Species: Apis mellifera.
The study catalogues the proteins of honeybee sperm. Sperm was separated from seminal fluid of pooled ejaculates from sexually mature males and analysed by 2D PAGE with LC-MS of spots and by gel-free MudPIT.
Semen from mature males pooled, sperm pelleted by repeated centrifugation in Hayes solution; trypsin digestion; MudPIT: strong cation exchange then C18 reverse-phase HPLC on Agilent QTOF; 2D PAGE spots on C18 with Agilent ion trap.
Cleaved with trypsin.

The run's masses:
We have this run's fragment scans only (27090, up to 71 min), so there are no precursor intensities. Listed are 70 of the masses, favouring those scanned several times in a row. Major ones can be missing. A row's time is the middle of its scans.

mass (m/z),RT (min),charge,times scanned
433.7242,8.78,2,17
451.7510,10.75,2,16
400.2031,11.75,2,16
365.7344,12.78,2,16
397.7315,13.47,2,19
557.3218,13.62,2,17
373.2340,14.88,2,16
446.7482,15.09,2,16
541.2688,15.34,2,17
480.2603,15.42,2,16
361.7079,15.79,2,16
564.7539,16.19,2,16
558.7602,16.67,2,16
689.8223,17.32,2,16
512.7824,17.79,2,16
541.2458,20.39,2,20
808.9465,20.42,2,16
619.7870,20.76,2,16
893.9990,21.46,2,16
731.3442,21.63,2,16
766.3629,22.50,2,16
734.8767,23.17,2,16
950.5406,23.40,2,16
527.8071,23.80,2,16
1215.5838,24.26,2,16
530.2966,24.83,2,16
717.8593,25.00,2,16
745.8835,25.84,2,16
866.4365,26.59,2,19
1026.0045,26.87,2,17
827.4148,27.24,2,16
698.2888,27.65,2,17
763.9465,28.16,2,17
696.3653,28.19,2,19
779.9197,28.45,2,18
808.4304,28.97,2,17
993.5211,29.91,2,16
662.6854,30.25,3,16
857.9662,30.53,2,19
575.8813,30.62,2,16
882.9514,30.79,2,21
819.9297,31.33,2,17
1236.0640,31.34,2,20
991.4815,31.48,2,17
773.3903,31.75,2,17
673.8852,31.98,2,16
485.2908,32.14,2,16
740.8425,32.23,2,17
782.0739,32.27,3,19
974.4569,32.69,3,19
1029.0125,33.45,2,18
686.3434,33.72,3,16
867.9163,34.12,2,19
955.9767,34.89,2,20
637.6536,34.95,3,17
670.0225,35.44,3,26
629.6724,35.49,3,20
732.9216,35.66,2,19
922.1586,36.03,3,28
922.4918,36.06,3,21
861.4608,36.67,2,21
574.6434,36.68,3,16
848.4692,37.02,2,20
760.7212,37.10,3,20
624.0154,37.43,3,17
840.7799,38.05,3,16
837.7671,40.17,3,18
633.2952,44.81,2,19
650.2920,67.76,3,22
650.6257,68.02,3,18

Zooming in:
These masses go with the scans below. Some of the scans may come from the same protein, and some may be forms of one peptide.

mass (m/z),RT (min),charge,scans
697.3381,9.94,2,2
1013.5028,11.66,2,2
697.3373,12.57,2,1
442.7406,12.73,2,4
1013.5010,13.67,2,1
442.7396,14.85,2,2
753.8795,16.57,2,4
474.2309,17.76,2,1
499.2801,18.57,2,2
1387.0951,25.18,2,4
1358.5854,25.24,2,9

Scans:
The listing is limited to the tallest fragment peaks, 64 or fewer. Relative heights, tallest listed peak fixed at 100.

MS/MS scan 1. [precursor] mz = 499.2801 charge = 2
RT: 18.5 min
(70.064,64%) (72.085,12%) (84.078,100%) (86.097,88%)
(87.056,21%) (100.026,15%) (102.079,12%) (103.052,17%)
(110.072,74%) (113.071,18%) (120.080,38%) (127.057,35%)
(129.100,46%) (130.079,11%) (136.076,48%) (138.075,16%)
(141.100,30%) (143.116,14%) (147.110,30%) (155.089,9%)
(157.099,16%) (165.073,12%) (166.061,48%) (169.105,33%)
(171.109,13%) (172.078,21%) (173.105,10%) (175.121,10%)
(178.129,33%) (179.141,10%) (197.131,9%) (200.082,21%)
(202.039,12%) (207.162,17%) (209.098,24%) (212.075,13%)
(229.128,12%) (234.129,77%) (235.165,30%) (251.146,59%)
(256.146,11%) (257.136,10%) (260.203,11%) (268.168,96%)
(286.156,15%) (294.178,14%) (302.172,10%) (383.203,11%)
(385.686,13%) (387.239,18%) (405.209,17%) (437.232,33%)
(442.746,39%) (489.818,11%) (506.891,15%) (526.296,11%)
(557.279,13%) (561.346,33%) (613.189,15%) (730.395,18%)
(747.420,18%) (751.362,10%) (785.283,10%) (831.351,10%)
Explained peaks:
  147.11 y1
  294.18 y2
  561.35 y5
  747.42 y6
  442.75 y7^2
  251.15 b2
  437.23 b3
  129.10 y1-H2O
  730.40 y6-NH3
  268.17 internal-PVA
  383.20 internal-WPV
  70.06 imm. P
  84.08 imm. K-NH3
  86.10 imm. L/I
  110.07 imm. H
  120.08 imm. F
Candidate: IHWPVAFK - probable

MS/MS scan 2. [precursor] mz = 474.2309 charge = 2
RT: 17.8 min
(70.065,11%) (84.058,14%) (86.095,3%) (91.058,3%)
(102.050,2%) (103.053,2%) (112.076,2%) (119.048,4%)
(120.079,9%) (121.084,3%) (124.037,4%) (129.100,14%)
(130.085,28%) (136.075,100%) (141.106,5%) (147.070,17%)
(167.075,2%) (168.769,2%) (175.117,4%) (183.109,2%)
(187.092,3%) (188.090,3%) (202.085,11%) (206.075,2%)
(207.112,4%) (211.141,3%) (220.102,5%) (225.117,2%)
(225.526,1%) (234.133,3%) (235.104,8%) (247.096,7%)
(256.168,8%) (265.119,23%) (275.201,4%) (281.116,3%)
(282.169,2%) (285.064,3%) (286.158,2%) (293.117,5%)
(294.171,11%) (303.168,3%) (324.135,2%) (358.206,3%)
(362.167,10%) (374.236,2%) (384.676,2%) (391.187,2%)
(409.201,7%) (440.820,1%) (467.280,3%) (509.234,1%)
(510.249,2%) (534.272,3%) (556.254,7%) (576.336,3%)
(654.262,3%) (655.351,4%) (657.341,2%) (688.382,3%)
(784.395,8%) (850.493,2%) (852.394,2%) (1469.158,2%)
Explained peaks:
  294.17 y2
  409.20 y3
  655.35 y5
  784.40 y6
  293.12 b2
  654.26 b5
  129.10 y1-H2O
  130.09 y1-NH3
  391.19 y3-H2O
  265.12 a2
  362.17 internal-VFD
  509.23 internal-VFDF
  120.08 imm. F
  136.08 imm. Y
Candidate: YEVFDFK - secure

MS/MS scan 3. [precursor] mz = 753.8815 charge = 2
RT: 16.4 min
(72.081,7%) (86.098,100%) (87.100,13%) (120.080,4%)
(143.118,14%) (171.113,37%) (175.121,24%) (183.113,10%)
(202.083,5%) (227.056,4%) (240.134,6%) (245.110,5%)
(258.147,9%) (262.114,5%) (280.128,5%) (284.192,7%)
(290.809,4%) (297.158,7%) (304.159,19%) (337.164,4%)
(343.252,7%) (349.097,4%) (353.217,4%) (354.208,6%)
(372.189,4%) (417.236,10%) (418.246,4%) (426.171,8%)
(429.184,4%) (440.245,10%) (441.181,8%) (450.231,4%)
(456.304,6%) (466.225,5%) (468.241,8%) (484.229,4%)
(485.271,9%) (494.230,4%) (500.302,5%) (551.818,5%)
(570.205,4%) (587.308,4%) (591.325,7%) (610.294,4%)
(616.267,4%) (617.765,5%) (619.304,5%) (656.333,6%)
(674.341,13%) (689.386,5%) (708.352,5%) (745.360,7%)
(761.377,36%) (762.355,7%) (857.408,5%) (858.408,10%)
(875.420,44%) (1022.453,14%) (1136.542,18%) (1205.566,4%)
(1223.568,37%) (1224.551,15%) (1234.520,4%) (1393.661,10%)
Explained peaks:
  175.12 y1
  304.16 y2
  417.24 y3
  674.34 y5
  761.38 y6
  875.42 y7
  1022.45 y8
  1136.54 y9
  1223.57 y10
  1393.66 y12
  171.11 b2
  284.19 b3
  485.27 b5
  656.33 y5-H2O
  372.19 y6-H2O^2
  857.41 y7-H2O
  858.41 y7-NH3
  1205.57 y10-H2O
  353.22 b4-H2O
  468.24 b5-NH3
  143.12 a2
  745.36 prec-NH3^2
  202.08 internal-SN
  240.13 internal-GIS-H2O
  258.15 internal-GIS
  262.11 internal-NF
  86.10 imm. L/I
  120.08 imm. F
  87.10 imm. L/I+i
  418.25 y3+i
  1224.55 y10+i
Candidate: IGISNFNSEQIER - secure

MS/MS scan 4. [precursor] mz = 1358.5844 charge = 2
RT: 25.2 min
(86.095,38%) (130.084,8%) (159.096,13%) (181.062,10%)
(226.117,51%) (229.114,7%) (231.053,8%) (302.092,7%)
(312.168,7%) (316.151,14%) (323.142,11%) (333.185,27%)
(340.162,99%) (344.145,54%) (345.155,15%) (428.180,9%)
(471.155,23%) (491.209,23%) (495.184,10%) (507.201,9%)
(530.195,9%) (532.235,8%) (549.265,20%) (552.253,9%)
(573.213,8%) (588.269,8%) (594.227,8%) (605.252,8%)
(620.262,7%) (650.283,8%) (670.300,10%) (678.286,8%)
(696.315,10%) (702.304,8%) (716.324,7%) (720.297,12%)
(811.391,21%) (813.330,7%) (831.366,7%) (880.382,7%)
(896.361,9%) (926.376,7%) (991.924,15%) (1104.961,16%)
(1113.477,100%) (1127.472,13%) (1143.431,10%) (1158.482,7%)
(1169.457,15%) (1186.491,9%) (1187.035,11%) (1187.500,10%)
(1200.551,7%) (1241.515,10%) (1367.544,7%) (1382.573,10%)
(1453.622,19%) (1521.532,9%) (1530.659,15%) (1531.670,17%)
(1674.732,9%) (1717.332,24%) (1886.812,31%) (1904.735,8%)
Explained peaks:
  333.19 y2
  549.27 y4
  811.39 y6
  1530.66 y13
  1674.73 y15
  1886.81 y17
  1113.48 y20^2
  1187.04 y21^2
  231.05 b2
  344.15 b3
  491.21 b4
  588.27 b5
  716.32 b6
  1186.49 b11
  130.08 y1-NH3
  532.24 y4-NH3
  991.92 y18-H2O^2
  1104.96 y20-NH3^2
  813.33 b7-NH3
  1169.46 b11-NH3
  316.15 a3
  226.12 internal-PQ
  229.11 internal-DL
  302.09 internal-DAD
  340.16 internal-PQN
  605.25 internal-PSFSDA
  86.10 imm. L/I
  1187.50 b11+i
  1531.67 y13+i
Candidate: DDLFPQNPDGSPSFSDADYVDTWK - probable

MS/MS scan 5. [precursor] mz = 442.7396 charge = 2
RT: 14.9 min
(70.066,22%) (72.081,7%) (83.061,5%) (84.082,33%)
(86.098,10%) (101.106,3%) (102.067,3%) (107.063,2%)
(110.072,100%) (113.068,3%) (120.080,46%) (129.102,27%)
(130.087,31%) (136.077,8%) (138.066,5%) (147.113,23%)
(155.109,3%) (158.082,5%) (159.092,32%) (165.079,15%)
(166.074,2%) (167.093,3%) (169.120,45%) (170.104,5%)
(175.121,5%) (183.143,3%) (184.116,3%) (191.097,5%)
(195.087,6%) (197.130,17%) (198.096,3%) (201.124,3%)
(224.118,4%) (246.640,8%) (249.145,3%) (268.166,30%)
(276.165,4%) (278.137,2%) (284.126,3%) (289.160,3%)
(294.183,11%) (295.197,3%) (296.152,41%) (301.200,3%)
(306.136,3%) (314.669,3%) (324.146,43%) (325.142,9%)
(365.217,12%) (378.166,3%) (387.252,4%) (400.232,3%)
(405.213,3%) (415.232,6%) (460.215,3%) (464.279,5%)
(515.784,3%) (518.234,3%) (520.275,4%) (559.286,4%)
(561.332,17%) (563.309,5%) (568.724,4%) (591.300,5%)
Relative to scan 1, the neutral mass is about 113.08 Da lighter. Shared peaks include scan 1's y1, y2 and y5. Shifted by that mass: that scan's b3 to 324.15 (b2 here).
Explained peaks:
  147.11 y1
  294.18 y2
  365.22 y3
  464.28 y4
  561.33 y5
  324.15 b2
  520.28 b4
  591.30 b5
  296.15 b5^2
  129.10 y1-H2O
  130.09 y1-NH3
  306.14 b2-H2O
  563.31 a5
  197.13 internal-PV
  268.17 internal-PVA
  415.23 internal-PVAF
  70.07 imm. P
  72.08 imm. V
  84.08 imm. K-NH3
  101.11 imm. K
  110.07 imm. H
  120.08 imm. F
  159.09 imm. W
Candidate: HWPVAFK - secure

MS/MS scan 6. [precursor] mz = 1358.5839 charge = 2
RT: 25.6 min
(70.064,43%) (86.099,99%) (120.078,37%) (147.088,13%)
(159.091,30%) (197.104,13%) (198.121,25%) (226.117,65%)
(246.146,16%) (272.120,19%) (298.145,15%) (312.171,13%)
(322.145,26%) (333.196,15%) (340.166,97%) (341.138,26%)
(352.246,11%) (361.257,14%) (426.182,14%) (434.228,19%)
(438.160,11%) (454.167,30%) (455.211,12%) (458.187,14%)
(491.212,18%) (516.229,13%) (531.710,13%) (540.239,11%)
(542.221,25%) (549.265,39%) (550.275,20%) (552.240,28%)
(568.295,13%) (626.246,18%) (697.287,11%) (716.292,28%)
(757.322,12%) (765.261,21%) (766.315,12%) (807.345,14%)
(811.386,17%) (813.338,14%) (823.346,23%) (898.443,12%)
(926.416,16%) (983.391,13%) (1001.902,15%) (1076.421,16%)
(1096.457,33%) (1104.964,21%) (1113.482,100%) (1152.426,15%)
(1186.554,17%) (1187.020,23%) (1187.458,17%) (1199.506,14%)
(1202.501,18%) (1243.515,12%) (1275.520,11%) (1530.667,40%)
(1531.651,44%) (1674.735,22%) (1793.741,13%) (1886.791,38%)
The same precursor as scan 4 and at about the same time. Recurring here: that scan's b4, y4, y6, y13, y15, y17, y20^2 and y21^2.
Explained peaks:
  333.20 y2
  434.23 y3
  549.27 y4
  811.39 y6
  926.42 y7
  1199.51 y10
  1530.67 y13
  1674.74 y15
  1886.79 y17
  1113.48 y20^2
  1187.02 y21^2
  1243.52 y22^2
  491.21 b4
  757.32 y13-NH3^2
  1104.96 y20-NH3^2
  813.34 b7-NH3
  198.12 internal-PQ-CO
  226.12 internal-PQ
  272.12 internal-SPS
  340.17 internal-PQN
  552.24 internal-PQNPD
  70.06 imm. P
  86.10 imm. L/I
  120.08 imm. F
  159.09 imm. W
  550.28 y4+i
  1531.65 y13+i
Candidate: DDLFPQNPDGSPSFSDADYVDTWK - secure

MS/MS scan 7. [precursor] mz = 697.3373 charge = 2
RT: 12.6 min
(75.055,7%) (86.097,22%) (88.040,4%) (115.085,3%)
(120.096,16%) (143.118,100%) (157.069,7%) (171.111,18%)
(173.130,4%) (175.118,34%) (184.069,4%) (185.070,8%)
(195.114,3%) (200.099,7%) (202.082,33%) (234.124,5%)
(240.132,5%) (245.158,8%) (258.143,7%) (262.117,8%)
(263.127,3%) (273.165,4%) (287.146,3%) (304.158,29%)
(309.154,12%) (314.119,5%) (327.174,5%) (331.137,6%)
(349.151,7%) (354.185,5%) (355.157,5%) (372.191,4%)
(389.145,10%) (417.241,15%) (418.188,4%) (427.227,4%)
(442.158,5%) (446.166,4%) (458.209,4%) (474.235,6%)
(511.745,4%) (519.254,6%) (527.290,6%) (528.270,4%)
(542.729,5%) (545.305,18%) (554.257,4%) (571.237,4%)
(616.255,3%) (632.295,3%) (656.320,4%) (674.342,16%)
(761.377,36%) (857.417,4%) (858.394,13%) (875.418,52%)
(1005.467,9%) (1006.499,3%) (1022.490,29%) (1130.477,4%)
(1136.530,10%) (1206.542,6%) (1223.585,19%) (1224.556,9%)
Against scan 3, this peptide measures about 113.09 Da lighter. Shared peaks include scan 3's y1, y2, y3, y5, y6, y7, y9 and y10. Moved by the same mass: scan 3's b5 to 372.19 (b4 here).
Explained peaks:
  175.12 y1
  304.16 y2
  417.24 y3
  545.31 y4
  674.34 y5
  761.38 y6
  875.42 y7
  1022.49 y8
  511.75 y8^2
  1136.53 y9
  1223.59 y10
  171.11 b2
  258.14 b3
  372.19 b4
  519.25 b5
  527.29 y4-H2O
  528.27 y4-NH3
  656.32 y5-H2O
  857.42 y7-H2O
  858.39 y7-NH3
  1005.47 y8-NH3
  1206.54 y10-NH3
  240.13 b3-H2O
  354.19 b4-H2O
  355.16 b4-NH3
  616.26 b6-NH3
  143.12 a2
  184.07 internal-SN-H2O
  202.08 internal-SN
  234.12 internal-NF-CO
  262.12 internal-NF
  331.14 internal-SNF-H2O
  349.15 internal-SNF
  86.10 imm. L/I
Candidate: GISNFNSEQIER - secure

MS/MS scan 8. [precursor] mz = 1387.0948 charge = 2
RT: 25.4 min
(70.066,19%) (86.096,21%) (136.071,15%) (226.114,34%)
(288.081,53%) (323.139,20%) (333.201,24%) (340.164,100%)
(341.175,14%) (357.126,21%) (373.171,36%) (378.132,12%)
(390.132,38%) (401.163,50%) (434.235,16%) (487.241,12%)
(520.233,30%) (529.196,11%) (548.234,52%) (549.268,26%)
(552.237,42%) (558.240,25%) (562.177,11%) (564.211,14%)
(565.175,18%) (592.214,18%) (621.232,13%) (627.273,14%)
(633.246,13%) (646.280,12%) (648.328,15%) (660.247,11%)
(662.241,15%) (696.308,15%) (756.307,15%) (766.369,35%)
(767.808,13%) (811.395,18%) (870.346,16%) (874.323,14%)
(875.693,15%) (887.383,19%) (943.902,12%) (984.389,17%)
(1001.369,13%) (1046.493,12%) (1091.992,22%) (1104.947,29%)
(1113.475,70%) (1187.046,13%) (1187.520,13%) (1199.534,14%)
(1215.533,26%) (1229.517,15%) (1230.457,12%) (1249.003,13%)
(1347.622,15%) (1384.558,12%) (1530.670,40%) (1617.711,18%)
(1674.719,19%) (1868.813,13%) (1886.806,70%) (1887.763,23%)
Against scan 4, this peptide measures about 57.02 Da heavier. Recurring here: that scan's y4, y6, y13, y15, y17 and y20^2. Shifted by that mass: scan 4's b2 to 288.08 (b3 here), b3 to 401.16 (b4 here), b4 to 548.23 (b5 here).
Explained peaks:
  434.24 y3
  549.27 y4
  648.33 y5
  811.40 y6
  1199.53 y10
  1530.67 y13
  1617.71 y14
  1674.72 y15
  1886.81 y17
  943.90 y17^2
  1113.48 y20^2
  288.08 b3
  401.16 b4
  548.23 b5
  887.38 b8
  1868.81 y17-H2O
  1104.95 y20-NH3^2
  627.27 b6-H2O
  756.31 b7-NH3
  870.35 b8-NH3
  373.17 a4
  520.23 a5
  226.11 internal-PQ
  340.16 internal-PQN
  552.24 internal-PQNPD
  70.07 imm. P
  86.10 imm. L/I
Candidate: GDDLFPQNPDGSPSFSDADYVDTWK - secure

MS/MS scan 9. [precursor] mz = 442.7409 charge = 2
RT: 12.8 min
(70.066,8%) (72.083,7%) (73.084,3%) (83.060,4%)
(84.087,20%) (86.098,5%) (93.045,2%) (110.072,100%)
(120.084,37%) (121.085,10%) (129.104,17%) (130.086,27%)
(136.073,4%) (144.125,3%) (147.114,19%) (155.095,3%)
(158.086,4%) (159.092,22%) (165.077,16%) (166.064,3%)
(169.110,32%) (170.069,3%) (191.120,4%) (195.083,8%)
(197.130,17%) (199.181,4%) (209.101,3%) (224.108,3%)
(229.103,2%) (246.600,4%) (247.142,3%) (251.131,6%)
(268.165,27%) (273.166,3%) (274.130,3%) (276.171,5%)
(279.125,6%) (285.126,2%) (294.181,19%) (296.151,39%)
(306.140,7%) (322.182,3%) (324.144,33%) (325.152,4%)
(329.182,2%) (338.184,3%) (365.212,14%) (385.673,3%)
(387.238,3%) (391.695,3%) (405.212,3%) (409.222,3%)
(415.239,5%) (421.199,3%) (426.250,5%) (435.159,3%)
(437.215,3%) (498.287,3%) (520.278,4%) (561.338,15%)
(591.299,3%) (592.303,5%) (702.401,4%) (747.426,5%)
The same precursor as scan 5, but 2 min earlier. Recurring here: scan 5's b2, b4, b5, b5^2, y1, y2, y3 and y5.
Explained peaks:
  147.11 y1
  294.18 y2
  365.21 y3
  561.34 y5
  747.43 y6
  324.14 b2
  421.20 b3
  520.28 b4
  591.30 b5
  296.15 b5^2
  129.10 y1-H2O
  130.09 y1-NH3
  276.17 y2-H2O
  306.14 b2-H2O
  197.13 internal-PV
  268.17 internal-PVA
  415.24 internal-PVAF
  70.07 imm. P
  72.08 imm. V
  110.07 imm. H
  120.08 imm. F
  159.09 imm. W
  121.09 imm. F+i
  325.15 b2+i
Candidate: HWPVAFK - secure

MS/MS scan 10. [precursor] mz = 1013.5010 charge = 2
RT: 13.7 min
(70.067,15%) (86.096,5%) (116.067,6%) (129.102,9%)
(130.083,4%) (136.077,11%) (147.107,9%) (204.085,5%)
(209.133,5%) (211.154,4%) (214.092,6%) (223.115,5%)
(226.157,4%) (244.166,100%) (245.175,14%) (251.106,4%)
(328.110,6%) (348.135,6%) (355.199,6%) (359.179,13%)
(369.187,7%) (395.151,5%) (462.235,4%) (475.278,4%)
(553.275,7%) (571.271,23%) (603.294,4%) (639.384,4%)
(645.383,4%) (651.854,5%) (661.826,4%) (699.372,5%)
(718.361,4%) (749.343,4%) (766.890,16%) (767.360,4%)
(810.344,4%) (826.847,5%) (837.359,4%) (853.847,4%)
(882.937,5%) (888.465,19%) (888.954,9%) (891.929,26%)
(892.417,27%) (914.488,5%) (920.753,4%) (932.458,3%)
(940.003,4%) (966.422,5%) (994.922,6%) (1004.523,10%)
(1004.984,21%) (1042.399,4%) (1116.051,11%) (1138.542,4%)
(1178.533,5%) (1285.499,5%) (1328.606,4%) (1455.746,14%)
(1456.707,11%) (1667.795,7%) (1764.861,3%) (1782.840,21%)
Explained peaks:
  147.11 y1
  244.17 y2
  359.18 y3
  571.27 y5
  699.37 y6
  888.47 y16^2
  251.11 b2
  1455.75 b13
  1667.80 b15
  1782.84 b16
  891.93 b16^2
  129.10 y1-H2O
  130.08 y1-NH3
  226.16 y2-H2O
  553.28 y5-H2O
  1764.86 b16-H2O
  882.94 b16-H2O^2
  223.12 a2
  1004.52 prec-H2O^2
  1004.98 prec-NH3^2
  328.11 internal-PDD
  355.20 internal-SPLG
  369.19 internal-PDR
  70.07 imm. P
  86.10 imm. L/I
  136.08 imm. Y
  888.95 y16^2+i
  892.42 b16^2+i
Candidate: YSPLGSPDRPWAKPDDPK - probable

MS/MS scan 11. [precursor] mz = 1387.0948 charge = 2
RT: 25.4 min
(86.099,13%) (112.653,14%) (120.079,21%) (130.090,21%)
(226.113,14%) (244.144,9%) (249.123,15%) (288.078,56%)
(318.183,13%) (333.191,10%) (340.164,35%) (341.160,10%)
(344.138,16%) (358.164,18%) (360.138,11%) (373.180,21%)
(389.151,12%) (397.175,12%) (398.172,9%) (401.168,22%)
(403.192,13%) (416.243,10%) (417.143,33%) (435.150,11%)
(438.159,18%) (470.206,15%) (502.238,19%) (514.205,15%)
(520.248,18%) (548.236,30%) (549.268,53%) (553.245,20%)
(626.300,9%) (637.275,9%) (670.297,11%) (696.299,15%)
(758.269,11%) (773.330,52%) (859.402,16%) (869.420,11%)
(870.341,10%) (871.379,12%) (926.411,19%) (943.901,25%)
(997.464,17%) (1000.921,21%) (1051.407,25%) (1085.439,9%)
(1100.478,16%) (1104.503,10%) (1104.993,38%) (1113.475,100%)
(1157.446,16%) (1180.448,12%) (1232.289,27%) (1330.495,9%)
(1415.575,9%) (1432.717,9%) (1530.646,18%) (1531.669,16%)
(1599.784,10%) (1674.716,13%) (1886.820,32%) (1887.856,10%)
The same precursor as scan 8 and at about the same time. Recurring here: scan 8's b4, b5, y4, y13, y15, y17, y17^2 and y20^2.
Explained peaks:
  333.19 y2
  549.27 y4
  926.41 y7
  997.46 y8
  1530.65 y13
  1674.72 y15
  1886.82 y17
  943.90 y17^2
  1000.92 y18^2
  1113.48 y20^2
  288.08 b3
  401.17 b4
  548.24 b5
  773.33 b7
  130.09 y1-NH3
  416.24 y3-H2O
  1415.58 y12-H2O
  1104.50 y20-H2O^2
  1104.99 y20-NH3^2
  870.34 b8-NH3
  226.11 internal-PQ
  340.16 internal-PQN
  344.14 internal-DDL
  373.18 internal-FPQ
  86.10 imm. L/I
  120.08 imm. F
  1531.67 y13+i
Candidate: GDDLFPQNPDGSPSFSDADYVDTWK - probable

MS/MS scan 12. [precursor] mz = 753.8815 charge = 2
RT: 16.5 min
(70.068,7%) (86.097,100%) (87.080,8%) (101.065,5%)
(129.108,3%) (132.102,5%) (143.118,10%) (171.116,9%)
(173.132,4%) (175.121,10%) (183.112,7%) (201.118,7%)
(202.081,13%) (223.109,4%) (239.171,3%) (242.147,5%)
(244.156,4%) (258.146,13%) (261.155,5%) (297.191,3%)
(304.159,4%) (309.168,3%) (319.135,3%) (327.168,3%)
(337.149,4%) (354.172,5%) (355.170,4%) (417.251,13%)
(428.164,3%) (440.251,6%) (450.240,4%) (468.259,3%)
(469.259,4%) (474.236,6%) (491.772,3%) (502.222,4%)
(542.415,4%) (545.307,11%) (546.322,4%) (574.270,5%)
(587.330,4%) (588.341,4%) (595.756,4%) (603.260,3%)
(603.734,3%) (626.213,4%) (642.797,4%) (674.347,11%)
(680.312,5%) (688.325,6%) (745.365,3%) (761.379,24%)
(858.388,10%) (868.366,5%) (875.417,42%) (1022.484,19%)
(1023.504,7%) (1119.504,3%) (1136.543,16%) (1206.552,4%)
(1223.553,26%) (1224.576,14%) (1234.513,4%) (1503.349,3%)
The same precursor as scan 3 and at about the same time. Shared peaks include scan 3's b2, y1, y2, y5, y6, y7, y9 and y10.
Explained peaks:
  175.12 y1
  304.16 y2
  417.25 y3
  545.31 y4
  674.35 y5
  761.38 y6
  875.42 y7
  1022.48 y8
  1136.54 y9
  1223.55 y10
  171.12 b2
  858.39 y7-NH3
  1119.50 y9-NH3
  1206.55 y10-NH3
  603.26 y10-H2O^2
  688.33 y12-H2O^2
  468.26 b5-NH3
  143.12 a2
  745.37 prec-NH3^2
  202.08 internal-SN
  242.15 internal-QI
  258.15 internal-GIS
  86.10 imm. L/I
  1023.50 y8+i
  1224.58 y10+i
Candidate: IGISNFNSEQIER - secure

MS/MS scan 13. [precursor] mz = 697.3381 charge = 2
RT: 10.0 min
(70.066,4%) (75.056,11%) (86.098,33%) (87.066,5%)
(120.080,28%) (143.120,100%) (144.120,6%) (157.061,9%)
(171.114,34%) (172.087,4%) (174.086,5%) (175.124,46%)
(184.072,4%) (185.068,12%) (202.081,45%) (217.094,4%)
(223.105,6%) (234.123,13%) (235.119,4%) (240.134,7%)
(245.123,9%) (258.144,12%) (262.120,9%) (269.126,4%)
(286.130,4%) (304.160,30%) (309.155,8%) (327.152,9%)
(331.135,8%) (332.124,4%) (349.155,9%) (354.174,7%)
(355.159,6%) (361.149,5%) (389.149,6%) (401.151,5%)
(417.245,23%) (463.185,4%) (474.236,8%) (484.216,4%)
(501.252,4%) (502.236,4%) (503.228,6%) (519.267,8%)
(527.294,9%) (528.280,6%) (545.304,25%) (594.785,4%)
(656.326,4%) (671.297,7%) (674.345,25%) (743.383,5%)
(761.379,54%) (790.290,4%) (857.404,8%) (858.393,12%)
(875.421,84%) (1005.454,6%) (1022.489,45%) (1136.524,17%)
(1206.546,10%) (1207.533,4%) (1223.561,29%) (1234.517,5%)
Same precursor as scan 7, but 3 min earlier. Shared peaks include scan 7's y3, y4, y5, y6, y7, y8, y9 and y10.
Explained peaks:
  304.16 y2
  417.25 y3
  545.30 y4
  674.35 y5
  761.38 y6
  875.42 y7
  1022.49 y8
  1136.52 y9
  1223.56 y10
  171.11 b2
  258.14 b3
  527.29 y4-H2O
  528.28 y4-NH3
  857.40 y7-H2O
  858.39 y7-NH3
  1005.45 y8-NH3
  1206.55 y10-NH3
  240.13 b3-H2O
  354.17 b4-H2O
  355.16 b4-NH3
  143.12 a2
  174.09 internal-SN-CO
  184.07 internal-SN-H2O
  202.08 internal-SN
  234.12 internal-NF-CO
  262.12 internal-NF
  331.14 internal-SNF-H2O
  349.16 internal-SNF
  86.10 imm. L/I
  120.08 imm. F
  1207.53 y10-NH3+i
Candidate: GISNFNSEQIER - secure

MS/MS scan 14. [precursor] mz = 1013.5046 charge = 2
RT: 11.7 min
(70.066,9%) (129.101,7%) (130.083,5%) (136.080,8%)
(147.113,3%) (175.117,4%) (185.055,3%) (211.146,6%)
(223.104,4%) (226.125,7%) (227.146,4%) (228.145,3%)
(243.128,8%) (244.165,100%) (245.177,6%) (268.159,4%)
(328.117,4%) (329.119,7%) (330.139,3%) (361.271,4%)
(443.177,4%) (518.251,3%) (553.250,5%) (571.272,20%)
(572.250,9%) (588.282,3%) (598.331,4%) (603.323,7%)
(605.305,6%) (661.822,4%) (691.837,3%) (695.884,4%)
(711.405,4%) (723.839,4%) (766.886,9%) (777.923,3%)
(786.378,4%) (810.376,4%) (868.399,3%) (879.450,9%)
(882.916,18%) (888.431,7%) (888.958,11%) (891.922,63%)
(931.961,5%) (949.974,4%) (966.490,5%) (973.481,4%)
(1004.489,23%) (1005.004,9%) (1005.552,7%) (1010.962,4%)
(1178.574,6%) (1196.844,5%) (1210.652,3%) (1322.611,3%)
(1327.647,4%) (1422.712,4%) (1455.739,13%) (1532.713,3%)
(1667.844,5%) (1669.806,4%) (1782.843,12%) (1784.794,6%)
Same precursor as scan 10, but 2 min earlier. Recurring here: that scan's b13, b16, b16^2, y1, y2 and y5.
Explained peaks:
  147.11 y1
  244.17 y2
  571.27 y5
  931.96 y17^2
  518.25 b5
  605.31 b6
  973.48 b9
  1327.65 b12
  1455.74 b13
  1667.84 b15
  1782.84 b16
  891.92 b16^2
  129.10 y1-H2O
  130.08 y1-NH3
  553.25 y5-H2O
  879.45 y16-H2O^2
  330.14 b3-H2O
  882.92 b16-H2O^2
  136.08 a1
  223.10 a2
  1004.49 prec-H2O^2
  1005.00 prec-NH3^2
  211.15 internal-PL
  328.12 internal-PDD
  70.07 imm. P
Candidate: YSPLGSPDRPWAKPDDPK - secure

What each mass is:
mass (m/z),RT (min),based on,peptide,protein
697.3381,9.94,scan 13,GISNFNSEQIER,Aldose reductase (A0A7M7RB96)
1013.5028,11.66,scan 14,YSPLGSPDRPWAKPDDPK,Aldose reductase (A0A7M7RB96)
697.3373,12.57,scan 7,GISNFNSEQIER,Aldose reductase (A0A7M7RB96)
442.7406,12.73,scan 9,HWPVAFK,Aldose reductase (A0A7M7RB96)
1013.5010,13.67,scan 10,YSPLGSPDRPWAKPDDPK,Aldose reductase (A0A7M7RB96)
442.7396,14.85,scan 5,HWPVAFK,Aldose reductase (A0A7M7RB96)
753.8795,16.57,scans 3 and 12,IGISNFNSEQIER,Aldose reductase (A0A7M7RB96)
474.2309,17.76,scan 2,YEVFDFK,Aldose reductase (A0A7M7RB96)
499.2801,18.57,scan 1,IHWPVAFK,Aldose reductase (A0A7M7RB96)
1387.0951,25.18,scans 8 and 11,GDDLFPQNPDGSPSFSDADYVDTWK,Aldose reductase (A0A7M7RB96)
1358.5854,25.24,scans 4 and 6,DDLFPQNPDGSPSFSDADYVDTWK,Aldose reductase (A0A7M7RB96)

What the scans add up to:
- Scans 1, 2, 3, 4, 5, 6, 7, 8, 9, 10, 11, 12, 13 and 14: 8 peptides of Aldose reductase (551968, A0A7M7RB96). These scans cover residues 114-121, 123-147, 161-173, 212-229 and 276-282 of its 318 residues.